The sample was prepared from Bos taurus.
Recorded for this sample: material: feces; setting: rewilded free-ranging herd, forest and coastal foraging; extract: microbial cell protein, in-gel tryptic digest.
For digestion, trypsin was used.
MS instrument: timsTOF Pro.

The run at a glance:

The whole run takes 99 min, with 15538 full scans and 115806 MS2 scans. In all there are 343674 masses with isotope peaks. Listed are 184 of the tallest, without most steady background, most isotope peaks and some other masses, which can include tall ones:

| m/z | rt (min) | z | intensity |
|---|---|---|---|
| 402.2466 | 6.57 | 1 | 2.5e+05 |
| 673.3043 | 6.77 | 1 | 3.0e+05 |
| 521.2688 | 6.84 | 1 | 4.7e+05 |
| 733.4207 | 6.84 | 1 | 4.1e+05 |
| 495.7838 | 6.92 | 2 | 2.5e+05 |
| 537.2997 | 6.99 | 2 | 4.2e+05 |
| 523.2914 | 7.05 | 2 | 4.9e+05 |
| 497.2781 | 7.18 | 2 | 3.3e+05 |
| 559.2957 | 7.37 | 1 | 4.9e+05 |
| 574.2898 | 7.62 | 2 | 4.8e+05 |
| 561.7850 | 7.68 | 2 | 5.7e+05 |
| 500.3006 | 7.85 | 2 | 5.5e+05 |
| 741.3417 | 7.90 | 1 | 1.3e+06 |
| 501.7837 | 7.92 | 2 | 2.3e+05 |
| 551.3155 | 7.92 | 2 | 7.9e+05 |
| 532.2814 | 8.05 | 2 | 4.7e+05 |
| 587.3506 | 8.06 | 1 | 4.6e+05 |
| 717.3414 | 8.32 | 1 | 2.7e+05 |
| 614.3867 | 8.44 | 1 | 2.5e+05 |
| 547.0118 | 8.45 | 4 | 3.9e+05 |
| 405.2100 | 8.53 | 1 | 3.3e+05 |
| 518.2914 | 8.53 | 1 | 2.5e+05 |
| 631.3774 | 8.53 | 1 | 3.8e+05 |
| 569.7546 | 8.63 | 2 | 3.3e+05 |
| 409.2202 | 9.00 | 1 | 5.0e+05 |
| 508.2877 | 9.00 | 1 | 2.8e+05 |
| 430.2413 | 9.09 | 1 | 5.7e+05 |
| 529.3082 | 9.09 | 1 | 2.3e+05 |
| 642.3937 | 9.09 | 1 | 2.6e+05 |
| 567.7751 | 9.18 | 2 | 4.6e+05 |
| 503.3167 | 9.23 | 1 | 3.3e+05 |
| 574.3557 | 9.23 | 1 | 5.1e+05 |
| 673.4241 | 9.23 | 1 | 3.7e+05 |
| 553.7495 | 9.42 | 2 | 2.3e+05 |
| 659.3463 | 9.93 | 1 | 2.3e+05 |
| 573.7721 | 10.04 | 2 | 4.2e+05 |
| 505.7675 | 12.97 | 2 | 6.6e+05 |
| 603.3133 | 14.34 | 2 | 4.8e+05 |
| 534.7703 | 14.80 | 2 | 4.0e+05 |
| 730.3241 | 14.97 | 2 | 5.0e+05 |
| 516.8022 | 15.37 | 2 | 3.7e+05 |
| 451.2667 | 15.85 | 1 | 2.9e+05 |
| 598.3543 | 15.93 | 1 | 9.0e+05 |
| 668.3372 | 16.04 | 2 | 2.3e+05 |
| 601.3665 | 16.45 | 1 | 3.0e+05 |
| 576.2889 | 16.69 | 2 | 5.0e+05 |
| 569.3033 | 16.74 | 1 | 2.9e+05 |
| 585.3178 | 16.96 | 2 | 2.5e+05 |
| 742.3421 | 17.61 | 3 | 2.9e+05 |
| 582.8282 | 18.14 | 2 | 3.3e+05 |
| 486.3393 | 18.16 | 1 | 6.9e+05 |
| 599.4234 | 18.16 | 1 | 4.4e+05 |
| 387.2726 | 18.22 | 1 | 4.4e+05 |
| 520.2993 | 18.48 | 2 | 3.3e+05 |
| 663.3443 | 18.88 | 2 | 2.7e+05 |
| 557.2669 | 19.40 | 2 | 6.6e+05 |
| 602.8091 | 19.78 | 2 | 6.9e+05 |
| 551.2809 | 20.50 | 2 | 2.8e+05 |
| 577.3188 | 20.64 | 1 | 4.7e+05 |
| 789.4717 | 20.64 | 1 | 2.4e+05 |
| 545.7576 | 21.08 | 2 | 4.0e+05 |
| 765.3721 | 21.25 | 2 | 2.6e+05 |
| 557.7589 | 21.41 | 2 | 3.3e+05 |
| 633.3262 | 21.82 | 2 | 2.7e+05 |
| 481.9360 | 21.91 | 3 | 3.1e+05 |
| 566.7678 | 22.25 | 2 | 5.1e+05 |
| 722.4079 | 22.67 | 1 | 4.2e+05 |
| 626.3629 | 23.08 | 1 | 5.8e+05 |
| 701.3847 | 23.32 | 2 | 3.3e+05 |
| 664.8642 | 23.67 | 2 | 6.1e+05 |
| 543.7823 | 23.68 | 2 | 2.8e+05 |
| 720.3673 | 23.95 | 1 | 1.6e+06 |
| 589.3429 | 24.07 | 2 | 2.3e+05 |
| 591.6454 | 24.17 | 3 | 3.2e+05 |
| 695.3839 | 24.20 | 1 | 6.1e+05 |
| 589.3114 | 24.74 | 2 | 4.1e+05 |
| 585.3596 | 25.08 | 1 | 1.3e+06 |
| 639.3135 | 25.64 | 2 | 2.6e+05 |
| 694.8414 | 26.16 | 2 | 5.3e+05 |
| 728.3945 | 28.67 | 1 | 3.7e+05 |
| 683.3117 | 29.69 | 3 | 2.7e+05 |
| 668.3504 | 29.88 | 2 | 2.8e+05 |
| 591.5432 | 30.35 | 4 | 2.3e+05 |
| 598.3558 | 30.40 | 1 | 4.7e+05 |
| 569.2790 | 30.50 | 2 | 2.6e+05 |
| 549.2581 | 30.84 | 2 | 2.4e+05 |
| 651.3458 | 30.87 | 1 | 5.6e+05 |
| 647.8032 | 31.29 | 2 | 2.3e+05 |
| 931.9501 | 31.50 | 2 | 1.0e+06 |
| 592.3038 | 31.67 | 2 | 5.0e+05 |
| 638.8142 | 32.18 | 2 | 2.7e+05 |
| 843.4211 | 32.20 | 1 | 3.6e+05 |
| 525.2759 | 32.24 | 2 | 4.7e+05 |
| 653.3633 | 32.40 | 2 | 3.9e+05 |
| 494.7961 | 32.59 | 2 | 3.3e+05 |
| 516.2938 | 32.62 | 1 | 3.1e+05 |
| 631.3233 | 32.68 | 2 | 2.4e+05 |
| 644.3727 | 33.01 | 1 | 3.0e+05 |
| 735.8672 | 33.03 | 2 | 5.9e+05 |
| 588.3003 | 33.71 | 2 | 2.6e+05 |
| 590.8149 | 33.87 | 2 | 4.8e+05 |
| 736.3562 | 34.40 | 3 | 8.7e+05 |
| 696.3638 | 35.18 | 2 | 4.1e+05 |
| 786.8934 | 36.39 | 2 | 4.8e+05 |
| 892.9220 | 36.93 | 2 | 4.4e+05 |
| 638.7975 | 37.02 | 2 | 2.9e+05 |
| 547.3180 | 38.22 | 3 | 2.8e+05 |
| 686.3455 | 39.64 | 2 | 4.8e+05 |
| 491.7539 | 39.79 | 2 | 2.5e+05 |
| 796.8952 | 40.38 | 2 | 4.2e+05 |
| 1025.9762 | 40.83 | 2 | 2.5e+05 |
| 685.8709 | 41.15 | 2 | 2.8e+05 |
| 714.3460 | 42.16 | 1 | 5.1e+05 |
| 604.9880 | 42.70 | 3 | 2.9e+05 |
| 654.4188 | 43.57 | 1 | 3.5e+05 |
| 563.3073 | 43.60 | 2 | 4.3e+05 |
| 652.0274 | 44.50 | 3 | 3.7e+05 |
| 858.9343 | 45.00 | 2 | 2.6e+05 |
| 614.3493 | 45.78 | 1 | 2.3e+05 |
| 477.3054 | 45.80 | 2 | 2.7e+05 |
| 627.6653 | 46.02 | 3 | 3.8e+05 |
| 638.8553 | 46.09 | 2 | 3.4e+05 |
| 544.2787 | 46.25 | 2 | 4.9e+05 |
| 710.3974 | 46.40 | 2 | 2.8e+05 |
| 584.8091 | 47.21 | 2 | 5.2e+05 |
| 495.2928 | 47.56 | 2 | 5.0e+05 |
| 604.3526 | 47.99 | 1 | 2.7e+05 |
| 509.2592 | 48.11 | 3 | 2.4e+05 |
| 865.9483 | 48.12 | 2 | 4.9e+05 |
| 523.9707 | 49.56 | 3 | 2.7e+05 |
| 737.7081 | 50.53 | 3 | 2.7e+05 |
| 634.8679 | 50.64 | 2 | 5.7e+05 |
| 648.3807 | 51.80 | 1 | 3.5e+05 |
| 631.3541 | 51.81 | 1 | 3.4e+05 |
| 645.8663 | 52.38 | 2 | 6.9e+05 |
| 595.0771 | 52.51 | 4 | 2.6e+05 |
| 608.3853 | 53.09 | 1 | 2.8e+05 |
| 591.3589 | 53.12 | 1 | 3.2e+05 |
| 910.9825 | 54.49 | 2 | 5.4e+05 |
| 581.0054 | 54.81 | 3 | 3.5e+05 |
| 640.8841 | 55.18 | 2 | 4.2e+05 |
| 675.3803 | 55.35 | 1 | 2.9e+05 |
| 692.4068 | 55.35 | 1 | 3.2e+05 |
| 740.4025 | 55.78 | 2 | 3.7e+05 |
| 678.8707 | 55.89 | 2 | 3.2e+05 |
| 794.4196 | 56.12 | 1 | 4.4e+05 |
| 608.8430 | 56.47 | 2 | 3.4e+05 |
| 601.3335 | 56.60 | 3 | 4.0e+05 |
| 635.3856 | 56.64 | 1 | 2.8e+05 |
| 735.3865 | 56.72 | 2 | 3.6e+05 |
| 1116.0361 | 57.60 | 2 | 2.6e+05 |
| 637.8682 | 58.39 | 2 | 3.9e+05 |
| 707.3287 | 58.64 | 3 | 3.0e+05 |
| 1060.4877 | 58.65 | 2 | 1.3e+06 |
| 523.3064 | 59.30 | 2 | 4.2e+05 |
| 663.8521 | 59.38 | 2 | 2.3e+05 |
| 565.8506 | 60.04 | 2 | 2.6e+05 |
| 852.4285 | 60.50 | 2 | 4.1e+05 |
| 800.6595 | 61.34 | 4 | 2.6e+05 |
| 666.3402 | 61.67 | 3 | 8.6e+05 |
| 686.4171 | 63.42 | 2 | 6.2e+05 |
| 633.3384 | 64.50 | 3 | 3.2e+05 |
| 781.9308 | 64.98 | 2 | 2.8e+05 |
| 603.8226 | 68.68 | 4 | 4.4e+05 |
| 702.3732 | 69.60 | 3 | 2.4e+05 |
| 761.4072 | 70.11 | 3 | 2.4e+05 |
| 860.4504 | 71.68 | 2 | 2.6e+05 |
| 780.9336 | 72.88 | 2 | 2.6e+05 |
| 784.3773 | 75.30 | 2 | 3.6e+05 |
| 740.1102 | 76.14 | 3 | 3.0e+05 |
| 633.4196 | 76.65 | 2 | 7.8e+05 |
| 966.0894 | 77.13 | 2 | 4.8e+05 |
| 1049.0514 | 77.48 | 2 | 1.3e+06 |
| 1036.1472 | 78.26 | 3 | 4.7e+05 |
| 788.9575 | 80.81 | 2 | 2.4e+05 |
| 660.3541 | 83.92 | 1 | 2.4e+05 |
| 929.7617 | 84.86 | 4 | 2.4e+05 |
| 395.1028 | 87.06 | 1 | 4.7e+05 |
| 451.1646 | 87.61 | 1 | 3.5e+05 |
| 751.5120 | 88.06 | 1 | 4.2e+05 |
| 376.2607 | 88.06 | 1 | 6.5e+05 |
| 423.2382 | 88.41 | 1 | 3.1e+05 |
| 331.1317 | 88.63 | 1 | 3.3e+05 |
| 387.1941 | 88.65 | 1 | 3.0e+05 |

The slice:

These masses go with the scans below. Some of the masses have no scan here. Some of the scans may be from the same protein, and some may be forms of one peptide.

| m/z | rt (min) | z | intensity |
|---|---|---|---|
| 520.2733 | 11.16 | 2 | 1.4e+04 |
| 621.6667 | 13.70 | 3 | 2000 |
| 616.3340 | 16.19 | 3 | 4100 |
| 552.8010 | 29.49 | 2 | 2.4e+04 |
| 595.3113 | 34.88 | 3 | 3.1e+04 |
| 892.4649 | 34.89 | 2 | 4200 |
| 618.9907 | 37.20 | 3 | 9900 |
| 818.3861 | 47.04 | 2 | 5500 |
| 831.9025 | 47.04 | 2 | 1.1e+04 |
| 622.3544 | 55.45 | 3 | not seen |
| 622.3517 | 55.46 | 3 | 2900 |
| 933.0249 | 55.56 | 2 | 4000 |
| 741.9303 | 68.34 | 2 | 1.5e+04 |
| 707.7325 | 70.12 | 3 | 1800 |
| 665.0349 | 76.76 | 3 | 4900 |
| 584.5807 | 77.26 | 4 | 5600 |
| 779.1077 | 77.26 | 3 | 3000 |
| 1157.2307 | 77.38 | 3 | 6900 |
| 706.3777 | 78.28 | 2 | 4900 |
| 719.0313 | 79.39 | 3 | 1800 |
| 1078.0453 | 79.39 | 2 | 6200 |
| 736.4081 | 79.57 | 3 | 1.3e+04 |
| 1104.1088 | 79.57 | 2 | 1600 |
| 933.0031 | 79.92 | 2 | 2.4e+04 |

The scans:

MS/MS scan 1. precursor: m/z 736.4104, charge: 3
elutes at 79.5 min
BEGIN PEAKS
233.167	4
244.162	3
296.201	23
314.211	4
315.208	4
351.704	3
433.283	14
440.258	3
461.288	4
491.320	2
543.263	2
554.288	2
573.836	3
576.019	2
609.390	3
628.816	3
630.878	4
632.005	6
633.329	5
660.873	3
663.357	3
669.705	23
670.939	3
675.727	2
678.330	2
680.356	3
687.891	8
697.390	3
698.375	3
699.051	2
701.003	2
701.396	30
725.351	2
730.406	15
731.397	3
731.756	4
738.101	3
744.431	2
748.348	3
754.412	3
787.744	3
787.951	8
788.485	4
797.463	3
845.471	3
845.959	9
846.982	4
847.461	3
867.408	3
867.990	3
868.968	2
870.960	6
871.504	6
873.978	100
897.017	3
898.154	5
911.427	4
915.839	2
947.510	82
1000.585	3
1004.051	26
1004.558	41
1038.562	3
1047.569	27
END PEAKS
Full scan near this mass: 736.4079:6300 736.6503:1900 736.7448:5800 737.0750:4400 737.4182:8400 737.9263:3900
Sequence: LSLFGDSIDIFKGIPFAAAPK - 99%
Fragment matches: y2 (244.162); b3-H2O (296.201); b3 (314.211); y3 (315.208); y5-NH3 (440.258); y11^2 (573.836); y18^3 (632.005); b6 (633.329); y19^3 (669.705); y13^2 (687.891); y7 (701.396); precursor-H2O^3 (730.406); y14^2 (744.431); y15^2 (787.951); y8-NH3 (797.463); y16^2 (845.471); y9 (871.504); y17^2 (873.978); y18^2 (947.510); y19^2 (1004.051); y19^2+i (1004.558); y20-H2O^2 (1038.562); y20^2 (1047.569)

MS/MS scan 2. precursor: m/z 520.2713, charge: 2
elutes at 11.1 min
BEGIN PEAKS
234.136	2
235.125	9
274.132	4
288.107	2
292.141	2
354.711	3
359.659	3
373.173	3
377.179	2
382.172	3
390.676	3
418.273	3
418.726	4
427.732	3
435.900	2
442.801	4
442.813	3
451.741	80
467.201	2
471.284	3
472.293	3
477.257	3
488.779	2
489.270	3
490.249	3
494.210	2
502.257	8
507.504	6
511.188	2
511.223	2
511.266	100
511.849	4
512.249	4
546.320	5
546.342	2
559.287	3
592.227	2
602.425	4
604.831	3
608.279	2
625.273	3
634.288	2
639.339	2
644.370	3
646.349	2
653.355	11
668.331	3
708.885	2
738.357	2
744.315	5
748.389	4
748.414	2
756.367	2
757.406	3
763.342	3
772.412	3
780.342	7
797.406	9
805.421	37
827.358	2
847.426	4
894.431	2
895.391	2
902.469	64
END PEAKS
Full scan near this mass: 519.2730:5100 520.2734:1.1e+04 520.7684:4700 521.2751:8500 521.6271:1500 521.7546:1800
Sequence: HPGW(ox)QGTLK - 90%
Fragment matches: b3-H2O (274.132); b3 (292.141); b7^2 (390.676); y4 (418.273); y8^2 (451.741); b4 (494.210); precursor-H2O^2 (511.266); y5 (546.320); y6 (748.389); b7 (780.342); y7 (805.421); y8 (902.469)

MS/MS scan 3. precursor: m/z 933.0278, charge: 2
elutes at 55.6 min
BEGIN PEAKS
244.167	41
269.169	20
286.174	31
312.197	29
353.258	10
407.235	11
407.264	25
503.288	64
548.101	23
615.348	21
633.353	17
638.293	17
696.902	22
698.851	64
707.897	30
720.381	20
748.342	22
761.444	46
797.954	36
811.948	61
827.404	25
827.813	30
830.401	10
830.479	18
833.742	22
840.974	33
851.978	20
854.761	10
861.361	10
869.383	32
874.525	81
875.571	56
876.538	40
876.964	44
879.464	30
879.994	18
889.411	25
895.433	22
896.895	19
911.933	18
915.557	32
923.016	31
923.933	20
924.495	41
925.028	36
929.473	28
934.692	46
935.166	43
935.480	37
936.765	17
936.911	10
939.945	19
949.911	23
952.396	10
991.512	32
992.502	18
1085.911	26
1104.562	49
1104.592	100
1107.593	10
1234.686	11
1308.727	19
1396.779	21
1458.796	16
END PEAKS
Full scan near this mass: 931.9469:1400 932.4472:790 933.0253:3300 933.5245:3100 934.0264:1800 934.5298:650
Sequence: ALTLAYKLPLGSTEYPK - 90%
Fragment matches: y2 (244.167); b3 (286.174); y3 (407.235); b6-H2O (615.348); b6 (633.353); b7 (761.444); y15^2 (840.974); b8 (874.525); precursor-NH3^2 (924.495); y9 (991.512); y10 (1104.592); b14 (1458.796)

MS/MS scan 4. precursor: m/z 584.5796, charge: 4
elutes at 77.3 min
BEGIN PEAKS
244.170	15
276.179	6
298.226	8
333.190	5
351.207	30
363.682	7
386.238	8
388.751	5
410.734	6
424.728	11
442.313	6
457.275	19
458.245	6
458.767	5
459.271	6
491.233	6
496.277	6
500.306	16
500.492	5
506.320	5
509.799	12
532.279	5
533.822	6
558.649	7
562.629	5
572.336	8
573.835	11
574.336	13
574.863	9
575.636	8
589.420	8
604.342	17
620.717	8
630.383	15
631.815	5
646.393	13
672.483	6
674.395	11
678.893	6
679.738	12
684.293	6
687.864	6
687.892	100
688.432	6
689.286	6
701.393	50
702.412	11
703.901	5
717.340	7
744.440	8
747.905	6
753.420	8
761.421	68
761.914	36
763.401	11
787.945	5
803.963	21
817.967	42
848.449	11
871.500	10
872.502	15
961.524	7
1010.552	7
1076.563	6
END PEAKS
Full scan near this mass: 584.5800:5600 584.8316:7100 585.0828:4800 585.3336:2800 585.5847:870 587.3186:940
Against scan 1, the neutral mass is about 128.08 Da heavier. Shared peaks include scan 1's y2, y7, y9, y11^2, y13^2, y14^2 and y15^2. Shifted by that mass: scan 1's b6 to 761.421 (b7 here).
Sequence: KLSLFGDSIDIFKGIPFAAAPK - 99%
Fragment matches: y2 (244.170); int FKG (333.190); y7^2 (351.207); y4 (386.238); b8^2 (424.728); y5 (457.275); y10^2 (500.306); b5-NH3 (572.336); y11^2 (573.835); y11^2+i (574.336); y6 (604.342); y12^2 (630.383); b6 (646.393); y13-H2O^2 (678.893); y13^2 (687.892); y7 (701.393); y14^2 (744.440); b7 (761.421); y15^2 (787.945); b15^2 (817.967); b8 (848.449); y9 (871.500); b9 (961.524); b10 (1076.563)

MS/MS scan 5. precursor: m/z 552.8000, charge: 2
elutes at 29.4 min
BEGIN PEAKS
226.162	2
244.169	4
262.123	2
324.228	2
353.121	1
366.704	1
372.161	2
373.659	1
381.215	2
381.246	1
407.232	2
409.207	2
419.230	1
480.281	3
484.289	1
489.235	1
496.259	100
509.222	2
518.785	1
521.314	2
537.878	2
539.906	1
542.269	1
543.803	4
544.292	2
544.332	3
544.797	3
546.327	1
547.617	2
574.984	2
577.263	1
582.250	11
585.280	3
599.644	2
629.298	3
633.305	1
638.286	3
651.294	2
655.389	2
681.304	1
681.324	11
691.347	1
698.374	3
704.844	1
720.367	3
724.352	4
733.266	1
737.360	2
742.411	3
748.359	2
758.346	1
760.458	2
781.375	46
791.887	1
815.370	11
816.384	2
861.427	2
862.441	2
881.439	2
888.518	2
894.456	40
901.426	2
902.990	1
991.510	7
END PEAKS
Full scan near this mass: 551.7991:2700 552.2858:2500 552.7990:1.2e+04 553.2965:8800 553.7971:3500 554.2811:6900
Compared with scan 3, the neutral mass is about 760.46 Da lighter. The peaks in common include that scan's y2, y3 and y9.
Sequence: LPLGSTEYPK - 99%
Fragment matches: y2 (244.169); b3 (324.228); b4 (381.246); y3 (407.232); y9^2 (496.259); precursor-H2O^2 (543.803); precursor-NH3^2 (544.292); precursor-NH3^2+i (544.797); b7 (698.374); y6 (724.352); y7 (781.375); b8 (861.427); y8 (894.456); y9 (991.510)

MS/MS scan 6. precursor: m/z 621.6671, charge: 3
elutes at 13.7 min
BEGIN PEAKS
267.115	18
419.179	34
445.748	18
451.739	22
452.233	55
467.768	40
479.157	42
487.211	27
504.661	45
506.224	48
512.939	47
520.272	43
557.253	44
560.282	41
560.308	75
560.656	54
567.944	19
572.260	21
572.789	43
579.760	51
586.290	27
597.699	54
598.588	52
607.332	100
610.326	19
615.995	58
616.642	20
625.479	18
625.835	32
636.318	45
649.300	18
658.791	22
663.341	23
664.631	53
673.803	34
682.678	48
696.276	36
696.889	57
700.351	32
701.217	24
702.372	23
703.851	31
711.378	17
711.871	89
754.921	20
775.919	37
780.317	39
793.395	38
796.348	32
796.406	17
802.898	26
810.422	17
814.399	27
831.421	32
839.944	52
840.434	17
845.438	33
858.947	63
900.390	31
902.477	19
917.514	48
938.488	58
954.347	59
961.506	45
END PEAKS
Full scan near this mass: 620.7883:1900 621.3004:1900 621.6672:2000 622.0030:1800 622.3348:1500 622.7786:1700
Sequence: ALEKPERHP(ox)GWQGTLK - 20%; alternatively ALEKPERHPGW(ox)QGTLK - 15%; alternatively anything else - 65%
Too few site-determining ions to place the modification firmly.
Fragment matches under the best match: y8^2 (451.739); y9^2 (520.272); precursor-NH3^3 (615.995); y12-H2O^2 (702.372); y12^2 (711.378); b14-H2O^2 (793.395); y14-NH3^2 (831.421); y14^2 (839.944); b15^2 (858.947); y8 (902.477); b8 (961.506)

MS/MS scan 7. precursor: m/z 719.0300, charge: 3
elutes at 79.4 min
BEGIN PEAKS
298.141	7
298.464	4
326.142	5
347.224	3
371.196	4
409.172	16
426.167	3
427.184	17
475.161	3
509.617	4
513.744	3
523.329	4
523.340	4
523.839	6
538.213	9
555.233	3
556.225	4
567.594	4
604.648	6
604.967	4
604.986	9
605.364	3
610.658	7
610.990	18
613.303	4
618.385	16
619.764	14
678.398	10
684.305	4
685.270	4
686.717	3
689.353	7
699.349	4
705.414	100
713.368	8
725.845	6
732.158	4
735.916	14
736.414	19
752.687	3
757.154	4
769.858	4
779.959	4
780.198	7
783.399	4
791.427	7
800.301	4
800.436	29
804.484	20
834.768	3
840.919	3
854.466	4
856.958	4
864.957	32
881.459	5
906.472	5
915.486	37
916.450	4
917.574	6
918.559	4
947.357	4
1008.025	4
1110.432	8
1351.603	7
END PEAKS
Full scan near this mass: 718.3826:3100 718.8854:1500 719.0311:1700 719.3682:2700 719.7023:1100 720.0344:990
Sequence: (pyro)-QDVTEEDFYKLVSGLTVTK - 99%
Fragment matches: a3 (298.141); y3 (347.224); b4-H2O (409.172); int DFY (426.167); b4 (427.184); y10^2 (523.340); b5-H2O (538.213); b5 (556.225); y16^3 (610.658); y6 (618.385); b10^2 (619.764); y12^2 (678.398); b6 (685.270); y7 (705.414); precursor-NH3^3 (713.368); b12^2 (725.845); y13^2 (735.916); y13^2+i (736.414); y14-H2O^2 (791.427); b7 (800.301); y14^2 (800.436); y8 (804.484); y15^2 (864.957); y16-H2O^2 (906.472); y16^2 (915.486); y9 (917.574); b8 (947.357); b9 (1110.432); b11 (1351.603)

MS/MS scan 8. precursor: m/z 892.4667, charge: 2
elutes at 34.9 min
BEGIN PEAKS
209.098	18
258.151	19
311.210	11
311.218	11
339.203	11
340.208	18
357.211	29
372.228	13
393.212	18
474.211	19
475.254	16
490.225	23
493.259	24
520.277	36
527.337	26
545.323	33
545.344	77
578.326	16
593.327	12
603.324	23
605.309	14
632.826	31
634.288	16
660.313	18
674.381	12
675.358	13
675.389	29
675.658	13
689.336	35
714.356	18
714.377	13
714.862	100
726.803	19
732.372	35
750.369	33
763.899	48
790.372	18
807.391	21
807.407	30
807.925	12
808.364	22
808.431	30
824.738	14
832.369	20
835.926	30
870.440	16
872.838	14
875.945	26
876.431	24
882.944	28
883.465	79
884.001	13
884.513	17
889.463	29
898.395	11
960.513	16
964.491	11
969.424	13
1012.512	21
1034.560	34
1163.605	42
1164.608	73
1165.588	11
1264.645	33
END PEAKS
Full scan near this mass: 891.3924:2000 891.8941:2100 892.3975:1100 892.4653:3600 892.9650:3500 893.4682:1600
Sequence: LGSVYTEGGFVEGVNKK - 99%
Fragment matches: b4-H2O (339.203); b4 (357.211); y3-NH3 (372.228); b5 (520.277); y5 (545.344); b6-H2O (603.324); y12^2 (632.826); y6 (674.381); y13^2 (714.356); b7 (750.369); y14^2 (763.899); b8 (807.391); y15^2 (807.407); y16^2 (835.926); precursor-H2O^2 (883.465); y9-NH3 (960.513); y10 (1034.560); y11 (1163.605); y12 (1264.645)

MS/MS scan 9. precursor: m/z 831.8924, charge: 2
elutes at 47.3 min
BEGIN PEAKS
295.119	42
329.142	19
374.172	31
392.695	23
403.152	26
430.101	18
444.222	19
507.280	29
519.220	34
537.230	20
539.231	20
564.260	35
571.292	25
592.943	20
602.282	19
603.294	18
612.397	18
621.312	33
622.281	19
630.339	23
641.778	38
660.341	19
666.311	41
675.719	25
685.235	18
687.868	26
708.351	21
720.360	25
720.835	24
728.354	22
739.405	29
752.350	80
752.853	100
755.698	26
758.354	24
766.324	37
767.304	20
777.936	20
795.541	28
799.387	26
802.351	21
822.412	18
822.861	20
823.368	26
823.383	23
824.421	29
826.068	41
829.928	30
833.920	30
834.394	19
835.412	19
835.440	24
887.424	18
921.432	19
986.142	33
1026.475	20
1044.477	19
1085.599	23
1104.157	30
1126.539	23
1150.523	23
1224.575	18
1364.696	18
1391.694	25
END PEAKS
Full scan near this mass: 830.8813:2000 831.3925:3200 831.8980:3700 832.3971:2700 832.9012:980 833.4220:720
Sequence: no confident match

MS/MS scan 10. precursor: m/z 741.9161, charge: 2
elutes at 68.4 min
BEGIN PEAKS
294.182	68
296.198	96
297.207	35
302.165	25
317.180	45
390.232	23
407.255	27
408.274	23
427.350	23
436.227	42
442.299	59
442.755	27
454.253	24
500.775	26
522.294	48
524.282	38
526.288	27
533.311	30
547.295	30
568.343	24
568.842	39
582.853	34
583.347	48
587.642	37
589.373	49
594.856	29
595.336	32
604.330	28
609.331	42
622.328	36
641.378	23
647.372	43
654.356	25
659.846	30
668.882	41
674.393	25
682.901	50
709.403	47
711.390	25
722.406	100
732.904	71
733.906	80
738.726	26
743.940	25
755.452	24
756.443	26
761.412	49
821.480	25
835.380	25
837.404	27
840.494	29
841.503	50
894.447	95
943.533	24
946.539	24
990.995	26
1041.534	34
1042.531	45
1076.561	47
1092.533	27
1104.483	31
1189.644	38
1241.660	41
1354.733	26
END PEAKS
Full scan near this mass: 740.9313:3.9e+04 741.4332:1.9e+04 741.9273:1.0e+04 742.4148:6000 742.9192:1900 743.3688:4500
Sequence: KLSLFGDSIDIFK - 99%
Fragment matches: y2 (294.182); y3-NH3 (390.232); b4 (442.299); y4 (522.294); b5 (589.373); b11^2 (595.336); b12-H2O^2 (659.846); y6 (722.406); precursor-H2O^2 (732.904); b7 (761.412); y8 (894.447); b9-H2O (943.533); y9 (1041.534); y9+i (1042.531); b10 (1076.561); b11 (1189.644); y11 (1241.660); y12 (1354.733)

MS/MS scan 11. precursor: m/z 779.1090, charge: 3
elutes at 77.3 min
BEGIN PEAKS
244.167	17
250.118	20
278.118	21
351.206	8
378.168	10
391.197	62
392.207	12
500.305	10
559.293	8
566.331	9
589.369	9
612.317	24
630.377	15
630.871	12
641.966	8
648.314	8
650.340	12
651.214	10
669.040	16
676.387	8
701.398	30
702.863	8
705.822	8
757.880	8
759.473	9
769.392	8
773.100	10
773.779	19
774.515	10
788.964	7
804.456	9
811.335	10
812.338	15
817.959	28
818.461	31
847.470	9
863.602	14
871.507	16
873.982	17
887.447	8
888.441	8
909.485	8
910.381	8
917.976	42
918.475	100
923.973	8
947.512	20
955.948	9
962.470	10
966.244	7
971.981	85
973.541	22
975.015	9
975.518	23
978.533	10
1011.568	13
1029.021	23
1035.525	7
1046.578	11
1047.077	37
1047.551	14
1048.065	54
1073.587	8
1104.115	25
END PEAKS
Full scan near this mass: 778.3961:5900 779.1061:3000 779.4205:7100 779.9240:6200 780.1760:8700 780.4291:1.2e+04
The same neutral mass as scan 4, in a different charge state and at about the same time. Shared peaks include that scan's b15^2, y2, y7, y7^2, y9, y10^2 and y12^2.
Sequence: KLSLFGDSIDIFKGIPFAAAPK - 90%
Fragment matches: y2 (244.167); y7^2 (351.206); y10^2 (500.305); b5 (589.369); y12^2 (630.377); y7 (701.398); precursor-H2O^3 (773.100); b15^2 (817.959); b15^2+i (818.461); y9 (871.507); y17^2 (873.982); y18^2 (947.512); b20^2 (1046.578); y20^2 (1047.551); y21^2 (1104.115)

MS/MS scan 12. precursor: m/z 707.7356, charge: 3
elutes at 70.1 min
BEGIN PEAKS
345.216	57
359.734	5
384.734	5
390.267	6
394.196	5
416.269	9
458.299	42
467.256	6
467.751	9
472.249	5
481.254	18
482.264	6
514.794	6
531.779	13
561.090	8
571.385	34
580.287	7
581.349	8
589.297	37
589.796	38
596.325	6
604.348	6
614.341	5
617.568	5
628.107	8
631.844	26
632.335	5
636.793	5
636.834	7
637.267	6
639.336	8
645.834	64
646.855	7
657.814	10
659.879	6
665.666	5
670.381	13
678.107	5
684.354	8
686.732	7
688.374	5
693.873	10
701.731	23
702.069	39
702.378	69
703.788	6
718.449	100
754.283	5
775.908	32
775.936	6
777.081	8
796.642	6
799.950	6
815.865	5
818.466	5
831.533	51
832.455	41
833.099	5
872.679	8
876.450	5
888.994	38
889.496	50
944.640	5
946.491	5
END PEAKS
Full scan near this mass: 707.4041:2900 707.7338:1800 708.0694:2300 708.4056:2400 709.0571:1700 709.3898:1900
Sequence: KKTM(ox)VDLETDILFLIPTK - 99%
Fragment matches: y3 (345.216); y6^2 (359.734); y7^2 (416.269); y4 (458.299); b8-H2O^2 (472.249); b8^2 (481.254); b9^2 (531.779); y5 (571.385); b10-H2O^2 (580.287); b10^2 (589.297); b10^2+i (589.796); b5 (604.348); b11-H2O^2 (636.834); b11^2 (645.834); b12-NH3^2 (693.873); precursor-H2O^3 (701.731); precursor-NH3^3 (702.069); b12^2 (702.378); y6 (718.449); b13^2 (775.908); y14-H2O^2 (799.950); y7 (831.533); b7 (832.455); b15^2 (888.994); b15^2+i (889.496)

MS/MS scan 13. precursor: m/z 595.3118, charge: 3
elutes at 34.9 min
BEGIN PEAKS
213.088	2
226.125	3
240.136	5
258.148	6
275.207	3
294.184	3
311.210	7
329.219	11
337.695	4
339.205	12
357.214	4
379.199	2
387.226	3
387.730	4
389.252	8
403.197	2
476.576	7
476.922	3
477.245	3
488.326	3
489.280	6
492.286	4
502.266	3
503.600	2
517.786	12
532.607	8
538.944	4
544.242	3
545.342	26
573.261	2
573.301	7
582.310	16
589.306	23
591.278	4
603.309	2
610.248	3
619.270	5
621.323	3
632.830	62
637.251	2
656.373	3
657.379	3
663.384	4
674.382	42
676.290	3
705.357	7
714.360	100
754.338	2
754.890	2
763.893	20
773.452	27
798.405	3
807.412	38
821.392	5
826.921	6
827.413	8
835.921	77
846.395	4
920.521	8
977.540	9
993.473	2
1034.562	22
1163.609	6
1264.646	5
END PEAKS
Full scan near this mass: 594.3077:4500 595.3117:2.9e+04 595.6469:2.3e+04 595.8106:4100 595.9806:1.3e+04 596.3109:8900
Same neutral mass as scan 8, at another charge and at about the same time. The peaks in common include that scan's y10, y11, y12, y12^2, y13^2, y14^2, y15^2 and y16^2.
Sequence: LGSVYTEGGFVEGVNKK - 99%
Fragment matches: b3-H2O (240.136); b3 (258.148); y2 (275.207); a4 (329.219); y6^2 (337.695); b4-H2O (339.205); b4 (357.214); y7^2 (387.226); y3 (389.252); y4 (488.326); y9^2 (489.280); b5-H2O (502.266); y10^2 (517.786); y5 (545.342); y11-H2O^2 (573.301); y11^2 (582.310); precursor-H2O^3 (589.306); b6-H2O (603.309); b6 (621.323); y12^2 (632.830); y6-H2O (656.373); y6 (674.382); y13-H2O^2 (705.357); y13^2 (714.360); y14-H2O^2 (754.890); y14^2 (763.893); y7 (773.452); y15-H2O^2 (798.405); y15^2 (807.412); y16-H2O^2 (826.921); y16-NH3^2 (827.413); y16^2 (835.921); b9-H2O (846.395); y8 (920.521); y9 (977.540); b10-H2O (993.473); y10 (1034.562); y11 (1163.609); y12 (1264.646)

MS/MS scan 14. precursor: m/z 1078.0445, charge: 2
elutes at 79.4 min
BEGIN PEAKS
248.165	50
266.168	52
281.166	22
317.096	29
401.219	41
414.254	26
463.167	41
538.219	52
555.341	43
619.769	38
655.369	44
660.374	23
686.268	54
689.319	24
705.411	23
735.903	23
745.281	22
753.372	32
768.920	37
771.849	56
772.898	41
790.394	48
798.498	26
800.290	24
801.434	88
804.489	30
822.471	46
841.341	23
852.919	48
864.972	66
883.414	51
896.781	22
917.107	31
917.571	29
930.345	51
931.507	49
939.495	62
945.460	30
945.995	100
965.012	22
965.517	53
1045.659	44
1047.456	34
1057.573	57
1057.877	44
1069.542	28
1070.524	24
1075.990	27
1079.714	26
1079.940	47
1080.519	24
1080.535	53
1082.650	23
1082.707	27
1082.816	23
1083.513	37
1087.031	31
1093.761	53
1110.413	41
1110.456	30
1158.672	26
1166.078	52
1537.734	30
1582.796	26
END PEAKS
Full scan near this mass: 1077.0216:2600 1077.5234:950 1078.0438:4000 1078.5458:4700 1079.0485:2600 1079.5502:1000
The same neutral mass as scan 7, in a different charge state and at about the same time. The peaks in common include scan 7's b7, b9, b10^2, y7, y8, y9, y13^2 and y15^2.
Sequence: (pyro)-QDVTEEDFYKLVSGLTVTK - 99%
Fragment matches: y2 (248.165); b5-H2O (538.219); b10^2 (619.769); y7 (705.411); y13^2 (735.903); b7 (800.290); y8 (804.489); y15^2 (864.972); y9 (917.571); b8-NH3 (930.345); b17-H2O^2 (945.460); y17^2 (965.012); y10 (1045.659); precursor-NH3^2 (1069.542); b9 (1110.413); b13 (1537.734)

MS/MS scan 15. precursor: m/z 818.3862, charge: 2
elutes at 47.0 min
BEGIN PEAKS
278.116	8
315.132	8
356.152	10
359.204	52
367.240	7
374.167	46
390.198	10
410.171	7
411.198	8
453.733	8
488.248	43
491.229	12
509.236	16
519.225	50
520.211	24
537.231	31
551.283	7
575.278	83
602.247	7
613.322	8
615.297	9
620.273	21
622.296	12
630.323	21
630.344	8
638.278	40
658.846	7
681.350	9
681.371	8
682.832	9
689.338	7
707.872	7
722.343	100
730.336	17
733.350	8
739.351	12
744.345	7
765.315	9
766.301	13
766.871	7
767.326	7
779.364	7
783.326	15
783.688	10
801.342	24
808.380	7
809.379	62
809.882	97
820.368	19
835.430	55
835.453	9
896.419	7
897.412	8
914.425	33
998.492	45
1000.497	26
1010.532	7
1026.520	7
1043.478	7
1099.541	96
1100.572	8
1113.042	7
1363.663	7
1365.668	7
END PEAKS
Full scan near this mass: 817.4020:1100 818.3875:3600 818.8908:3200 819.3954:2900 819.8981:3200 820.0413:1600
Sequence: SANTYTYLFSQ(deam)PSR - 99%
Fragment matches: b4-H2O (356.152); y3 (359.204); b4 (374.167); y4 (488.248); a5 (509.236); b5-H2O (519.225); b5 (537.231); y5 (575.278); b6-H2O (620.273); b6 (638.278); y6 (722.343); y12^2 (739.351); b7-H2O (783.326); b7 (801.342); precursor-H2O^2 (809.379); precursor-H2O^2+i (809.882); y7 (835.430); b8-H2O (896.419); b8 (914.425); y8 (998.492); b9-H2O (1043.478); y9 (1099.541); y11 (1363.663)

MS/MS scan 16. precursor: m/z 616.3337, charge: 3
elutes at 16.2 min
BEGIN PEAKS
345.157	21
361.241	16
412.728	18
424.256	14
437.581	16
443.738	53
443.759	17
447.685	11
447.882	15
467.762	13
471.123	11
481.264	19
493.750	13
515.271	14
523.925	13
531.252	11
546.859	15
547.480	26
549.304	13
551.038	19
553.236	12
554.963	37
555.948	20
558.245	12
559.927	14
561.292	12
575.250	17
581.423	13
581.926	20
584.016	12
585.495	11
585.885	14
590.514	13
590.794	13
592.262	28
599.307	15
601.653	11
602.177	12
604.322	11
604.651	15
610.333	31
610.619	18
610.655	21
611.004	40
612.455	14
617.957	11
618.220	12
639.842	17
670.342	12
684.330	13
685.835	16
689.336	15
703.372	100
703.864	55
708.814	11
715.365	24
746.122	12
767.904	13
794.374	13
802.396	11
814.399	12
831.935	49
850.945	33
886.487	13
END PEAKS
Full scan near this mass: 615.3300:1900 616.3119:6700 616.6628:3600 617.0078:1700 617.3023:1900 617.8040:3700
Sequence: ALEKPERHPGWQGTLK - 90%
Fragment matches: y3 (361.241); b7^2 (412.728); b4-H2O (424.256); y8^2 (443.738); b8^2 (481.264); b10-H2O^2 (549.304); y14^3 (554.963); precursor-H2O^3 (610.333); precursor-NH3^3 (610.655); y12^2 (703.372); b12^2 (715.365); y14^2 (831.935); b15^2 (850.945); y8 (886.487)

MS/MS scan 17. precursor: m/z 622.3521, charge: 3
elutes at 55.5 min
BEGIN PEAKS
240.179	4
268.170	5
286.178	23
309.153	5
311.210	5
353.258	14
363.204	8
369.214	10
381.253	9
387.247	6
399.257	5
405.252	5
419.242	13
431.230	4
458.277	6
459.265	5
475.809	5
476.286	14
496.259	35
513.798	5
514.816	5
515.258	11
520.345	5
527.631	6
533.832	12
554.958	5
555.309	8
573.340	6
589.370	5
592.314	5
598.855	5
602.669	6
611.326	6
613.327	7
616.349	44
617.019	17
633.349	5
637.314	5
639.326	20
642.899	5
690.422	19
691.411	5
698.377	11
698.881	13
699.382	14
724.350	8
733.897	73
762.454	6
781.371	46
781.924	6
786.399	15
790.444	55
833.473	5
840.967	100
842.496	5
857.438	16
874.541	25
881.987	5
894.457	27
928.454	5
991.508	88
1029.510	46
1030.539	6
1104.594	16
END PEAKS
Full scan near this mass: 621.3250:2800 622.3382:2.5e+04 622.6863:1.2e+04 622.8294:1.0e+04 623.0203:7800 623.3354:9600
The same neutral mass as scan 3, at another charge and at about the same time. The peaks in common include that scan's b3, b8, y9, y10 and y15^2.
Sequence: ALTLAYKLPLGSTEYPK - 99%
Fragment matches: b3-H2O (268.170); b3 (286.178); int AYK (363.204); b4-H2O (381.253); b4 (399.257); int YKL (405.252); int LAYK (476.286); y9^2 (496.259); b10-H2O^2 (533.832); precursor-H2O^3 (616.349); y5 (637.314); y12^2 (698.377); y12^2+i (698.881); y12^2+2i (699.382); y6 (724.350); y13^2 (733.897); y7 (781.371); y14-NH3^2 (781.924); y14^2 (790.444); y15^2 (840.967); b8 (874.541); y8 (894.457); y9 (991.508); y10 (1104.594)

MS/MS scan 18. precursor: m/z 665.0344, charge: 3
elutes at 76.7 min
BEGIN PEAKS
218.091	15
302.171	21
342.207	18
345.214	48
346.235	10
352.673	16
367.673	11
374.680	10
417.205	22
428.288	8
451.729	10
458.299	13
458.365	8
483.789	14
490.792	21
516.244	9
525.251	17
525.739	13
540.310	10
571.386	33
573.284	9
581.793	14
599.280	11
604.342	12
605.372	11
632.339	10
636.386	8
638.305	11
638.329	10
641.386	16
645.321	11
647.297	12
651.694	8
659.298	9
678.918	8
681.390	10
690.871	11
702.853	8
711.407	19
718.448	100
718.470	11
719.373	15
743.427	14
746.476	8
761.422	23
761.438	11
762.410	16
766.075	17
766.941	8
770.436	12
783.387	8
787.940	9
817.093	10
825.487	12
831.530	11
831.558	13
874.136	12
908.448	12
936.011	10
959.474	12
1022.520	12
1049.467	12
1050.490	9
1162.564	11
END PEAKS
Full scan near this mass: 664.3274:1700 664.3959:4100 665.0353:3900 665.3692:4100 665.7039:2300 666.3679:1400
Against scan 12, the neutral mass is about 128.10 Da lighter. The peaks in common include scan 12's y3, y4, y5, y6 and y7. Shifted by that mass, divided by the ion's charge: that scan's b8^2 to 417.205 (b7^2 here), b10^2 to 525.251 (b9^2 here), b11^2 to 581.793 (b10^2 here), b12^2 to 638.329 (b11^2 here).
Sequence: KTM(ox)VDLETDILFLIPTK - 90%
Fragment matches: y3 (345.214); b7^2 (417.205); y4 (458.299); b9-H2O^2 (516.244); b9^2 (525.251); y5 (571.386); b10-NH3^2 (573.284); b10^2 (581.793); b11^2 (638.329); b12-H2O^2 (702.853); y6 (718.448); y7 (831.530); b9 (1049.467); b10 (1162.564)

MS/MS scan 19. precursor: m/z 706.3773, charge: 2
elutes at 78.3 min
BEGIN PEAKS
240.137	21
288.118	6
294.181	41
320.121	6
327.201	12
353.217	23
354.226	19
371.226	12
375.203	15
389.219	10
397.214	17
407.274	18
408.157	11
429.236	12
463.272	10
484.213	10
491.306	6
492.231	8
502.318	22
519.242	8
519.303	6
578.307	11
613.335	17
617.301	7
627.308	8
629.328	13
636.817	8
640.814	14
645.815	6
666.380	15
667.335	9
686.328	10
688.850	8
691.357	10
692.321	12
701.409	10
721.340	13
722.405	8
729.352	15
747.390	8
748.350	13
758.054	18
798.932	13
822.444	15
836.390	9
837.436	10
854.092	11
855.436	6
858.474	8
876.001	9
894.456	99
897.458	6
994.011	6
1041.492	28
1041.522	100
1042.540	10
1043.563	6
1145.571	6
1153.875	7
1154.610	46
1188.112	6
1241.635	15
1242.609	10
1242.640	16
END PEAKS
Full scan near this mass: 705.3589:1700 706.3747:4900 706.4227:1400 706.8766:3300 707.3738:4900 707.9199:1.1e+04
Compared with scan 10, the neutral mass is about 71.08 Da lighter. Shared peaks include scan 10's y2, y6, y8, y9 and y11. Shifted by that mass: that scan's b4 to 371.226 (b3 here).
Sequence: (cam)-LSLFGDSIDIFK - 85%; alternatively anything else - 15%
Fragment matches: b2-H2O (240.137); y2 (294.181); int FGD (320.121); b3-H2O (353.217); b3 (371.226); int SIDI (429.236); y6 (722.405); y7 (837.436); y8 (894.456); y9 (1041.522); y10 (1154.610); y11 (1241.635); y11+i (1242.640)

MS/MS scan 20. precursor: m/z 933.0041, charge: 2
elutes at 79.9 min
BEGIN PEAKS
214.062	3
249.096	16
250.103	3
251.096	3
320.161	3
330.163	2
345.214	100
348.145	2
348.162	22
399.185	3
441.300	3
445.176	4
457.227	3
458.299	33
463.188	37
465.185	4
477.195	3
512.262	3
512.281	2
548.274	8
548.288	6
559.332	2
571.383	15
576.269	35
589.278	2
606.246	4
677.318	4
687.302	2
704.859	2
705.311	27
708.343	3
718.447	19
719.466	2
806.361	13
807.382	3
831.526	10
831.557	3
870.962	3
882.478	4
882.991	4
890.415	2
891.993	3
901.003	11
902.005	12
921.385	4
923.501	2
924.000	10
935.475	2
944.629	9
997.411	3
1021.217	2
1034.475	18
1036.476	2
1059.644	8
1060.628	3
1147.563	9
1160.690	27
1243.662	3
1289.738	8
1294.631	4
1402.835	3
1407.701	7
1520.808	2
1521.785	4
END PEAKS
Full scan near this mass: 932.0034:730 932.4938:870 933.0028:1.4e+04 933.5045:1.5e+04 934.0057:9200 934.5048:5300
Relative to scan 18, the neutral mass is about 128.09 Da lighter. The peaks in common include scan 18's y3, y4, y5, y6 and y7. Shifted by that mass: that scan's b9 to 921.385 (b8 here), b10 to 1034.475 (b9 here).
Sequence: TM(ox)VDLETDILFLIPTK - 99%
Fragment matches: a3 (320.161); y3 (345.214); b3 (348.162); b4-H2O (445.176); int VDLE (457.227); y4 (458.299); b4 (463.188); a5 (548.274); y5 (571.383); b5 (576.269); a6 (677.318); b6-H2O (687.302); b6 (705.311); y6 (718.447); b7 (806.361); y7 (831.526); y15^2 (882.478); precursor-CH4SO^2 (901.003); b8 (921.385); precursor-H2O^2 (924.000); y8 (944.629); b9 (1034.475); y9 (1059.644); b10 (1147.563); y10 (1160.690); y11 (1289.738); b11 (1294.631); y12 (1402.835); b12 (1407.701); b13 (1520.808)

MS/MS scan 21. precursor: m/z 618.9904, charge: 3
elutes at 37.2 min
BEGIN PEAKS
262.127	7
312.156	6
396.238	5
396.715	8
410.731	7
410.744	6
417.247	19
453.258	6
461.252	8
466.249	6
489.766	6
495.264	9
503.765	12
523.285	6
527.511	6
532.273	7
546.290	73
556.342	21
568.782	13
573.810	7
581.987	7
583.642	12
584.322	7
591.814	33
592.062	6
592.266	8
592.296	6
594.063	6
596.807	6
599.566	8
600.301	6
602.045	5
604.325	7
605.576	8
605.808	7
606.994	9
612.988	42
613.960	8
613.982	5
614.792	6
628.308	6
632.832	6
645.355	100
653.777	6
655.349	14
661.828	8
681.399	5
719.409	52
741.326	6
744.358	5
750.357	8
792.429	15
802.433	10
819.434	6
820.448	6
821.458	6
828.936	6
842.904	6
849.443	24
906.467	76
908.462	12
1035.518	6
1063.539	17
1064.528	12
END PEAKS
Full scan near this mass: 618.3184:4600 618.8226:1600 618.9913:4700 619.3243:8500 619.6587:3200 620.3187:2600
Sequence: AKLGSVYTEGGFVEGVNK - 99%
Fragment matches: y7^2 (396.715); b8^2 (410.731); y4 (417.247); b9-H2O^2 (466.249); b10^2 (503.765); b11^2 (532.273); y5 (546.290); b6 (556.342); y11^2 (568.782); b12-H2O^2 (596.807); b12^2 (605.808); precursor-H2O^3 (612.988); y6 (645.355); b13^2 (655.349); b7 (719.409); y7 (792.429); b8-H2O (802.433); b8 (820.448); b8+i (821.458); y8 (849.443); y9 (906.467); y10 (1035.518); b11 (1063.539)

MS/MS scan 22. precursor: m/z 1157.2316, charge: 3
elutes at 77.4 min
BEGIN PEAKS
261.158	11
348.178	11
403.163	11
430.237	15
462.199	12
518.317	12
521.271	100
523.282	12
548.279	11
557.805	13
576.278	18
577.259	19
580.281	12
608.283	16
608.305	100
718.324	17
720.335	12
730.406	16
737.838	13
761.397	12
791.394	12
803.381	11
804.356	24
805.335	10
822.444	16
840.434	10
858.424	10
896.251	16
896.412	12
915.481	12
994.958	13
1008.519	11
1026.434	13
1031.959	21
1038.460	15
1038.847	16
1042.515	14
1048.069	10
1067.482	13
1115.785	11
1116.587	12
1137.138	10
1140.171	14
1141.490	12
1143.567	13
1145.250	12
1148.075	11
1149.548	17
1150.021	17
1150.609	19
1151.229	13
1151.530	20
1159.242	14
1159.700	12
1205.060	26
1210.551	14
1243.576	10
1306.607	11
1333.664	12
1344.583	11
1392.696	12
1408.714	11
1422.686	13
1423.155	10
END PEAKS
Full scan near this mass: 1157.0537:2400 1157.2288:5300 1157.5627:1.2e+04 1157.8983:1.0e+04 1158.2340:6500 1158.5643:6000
Sequence: NIEAFGGDPDNITLFGESAGGASVSLQTLSPYNK - 90%
Fragment matches: y2 (261.158); int SPYN (462.199); y4 (521.271); y9-H2O^2 (523.282); y5 (608.305); y15^2 (761.397); b8 (804.356); y7 (822.444); y17^2 (840.434); y10 (1150.609); precursor-H2O^3 (1151.229); b12 (1243.576); y26^2 (1333.664); b13 (1344.583)

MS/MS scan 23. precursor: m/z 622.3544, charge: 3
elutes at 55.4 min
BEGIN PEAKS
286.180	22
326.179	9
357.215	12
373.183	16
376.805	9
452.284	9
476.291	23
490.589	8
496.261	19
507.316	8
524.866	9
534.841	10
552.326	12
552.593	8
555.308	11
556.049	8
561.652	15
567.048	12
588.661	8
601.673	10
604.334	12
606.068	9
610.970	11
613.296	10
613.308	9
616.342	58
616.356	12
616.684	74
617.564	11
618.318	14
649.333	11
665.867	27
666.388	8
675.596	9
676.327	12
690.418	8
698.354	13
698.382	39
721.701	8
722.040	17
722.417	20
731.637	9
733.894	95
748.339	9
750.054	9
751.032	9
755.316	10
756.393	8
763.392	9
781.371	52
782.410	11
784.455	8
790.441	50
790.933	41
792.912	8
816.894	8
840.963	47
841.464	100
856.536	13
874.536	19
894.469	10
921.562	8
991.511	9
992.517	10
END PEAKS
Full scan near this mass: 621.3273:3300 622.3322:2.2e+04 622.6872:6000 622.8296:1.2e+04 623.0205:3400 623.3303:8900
Same neutral mass as scan 3, in a different charge state and at about the same time. Recurring here: scan 3's b3, b8, y9 and y15^2.
Sequence: ALTLAYKLPLGSTEYPK - 90%
Fragment matches: b3 (286.180); b5-H2O (452.284); int LAYK (476.291); y9^2 (496.261); precursor-H2O^3 (616.342); precursor-NH3^3 (616.684); y12^2 (698.382); y13^2 (733.894); y7 (781.371); y14^2 (790.441); y15^2 (840.963); b8-H2O (856.536); b8 (874.536); y8 (894.469); y9 (991.511); y9+i (992.517)

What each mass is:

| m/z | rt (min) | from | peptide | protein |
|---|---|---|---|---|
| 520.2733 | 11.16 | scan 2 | HPGW(ox)QGTLK | CEL |
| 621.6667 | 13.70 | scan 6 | ALEKPERHP(ox)GWQGTLK (only a guess) | CEL, if the peptide is right |
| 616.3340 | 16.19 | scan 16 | ALEKPERHPGWQGTLK | CEL |
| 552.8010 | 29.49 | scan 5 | LPLGSTEYPK | CEL |
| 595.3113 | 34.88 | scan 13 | LGSVYTEGGFVEGVNKK | CEL |
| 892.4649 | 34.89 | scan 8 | LGSVYTEGGFVEGVNKK | CEL |
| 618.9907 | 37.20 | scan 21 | AKLGSVYTEGGFVEGVNK | CEL |
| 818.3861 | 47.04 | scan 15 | SANTYTYLFSQ(deam)PSR | CEL |
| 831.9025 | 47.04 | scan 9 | unknown | - |
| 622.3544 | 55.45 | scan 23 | ALTLAYKLPLGSTEYPK | CEL |
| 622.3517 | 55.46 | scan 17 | ALTLAYKLPLGSTEYPK | CEL |
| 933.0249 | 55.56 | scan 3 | ALTLAYKLPLGSTEYPK | CEL |
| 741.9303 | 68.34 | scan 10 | KLSLFGDSIDIFK | CEL |
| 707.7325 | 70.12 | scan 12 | KKTM(ox)VDLETDILFLIPTK | CEL |
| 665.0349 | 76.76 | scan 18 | KTM(ox)VDLETDILFLIPTK | CEL |
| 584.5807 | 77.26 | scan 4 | KLSLFGDSIDIFKGIPFAAAPK | CEL |
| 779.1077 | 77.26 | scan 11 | KLSLFGDSIDIFKGIPFAAAPK | CEL |
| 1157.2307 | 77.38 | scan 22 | NIEAFGGDPDNITLFGESAGGASVSLQTLSPYNK | CEL |
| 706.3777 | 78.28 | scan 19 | (cam)-LSLFGDSIDIFK | CEL |
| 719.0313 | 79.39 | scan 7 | (pyro)-QDVTEEDFYKLVSGLTVTK | CEL |
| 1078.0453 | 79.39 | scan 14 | (pyro)-QDVTEEDFYKLVSGLTVTK | CEL |
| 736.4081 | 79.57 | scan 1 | LSLFGDSIDIFKGIPFAAAPK | CEL |
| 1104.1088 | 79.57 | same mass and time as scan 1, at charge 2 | LSLFGDSIDIFKGIPFAAAPK | CEL |
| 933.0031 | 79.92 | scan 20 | TM(ox)VDLETDILFLIPTK | CEL |

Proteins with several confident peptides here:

- Scans 1, 2, 3, 4, 5, 7, 8, 10, 11, 12, 13, 14, 15, 16, 17, 18, 19, 20, 21, 22 and 23: 16 peptides of Bile salt-activated lipase (CEL, P30122). These scans cover residues 19-74, 195-228, 283-299, 355-373, 399-416 and 428-441 of its 597 residues. Scan 6 may belong here too.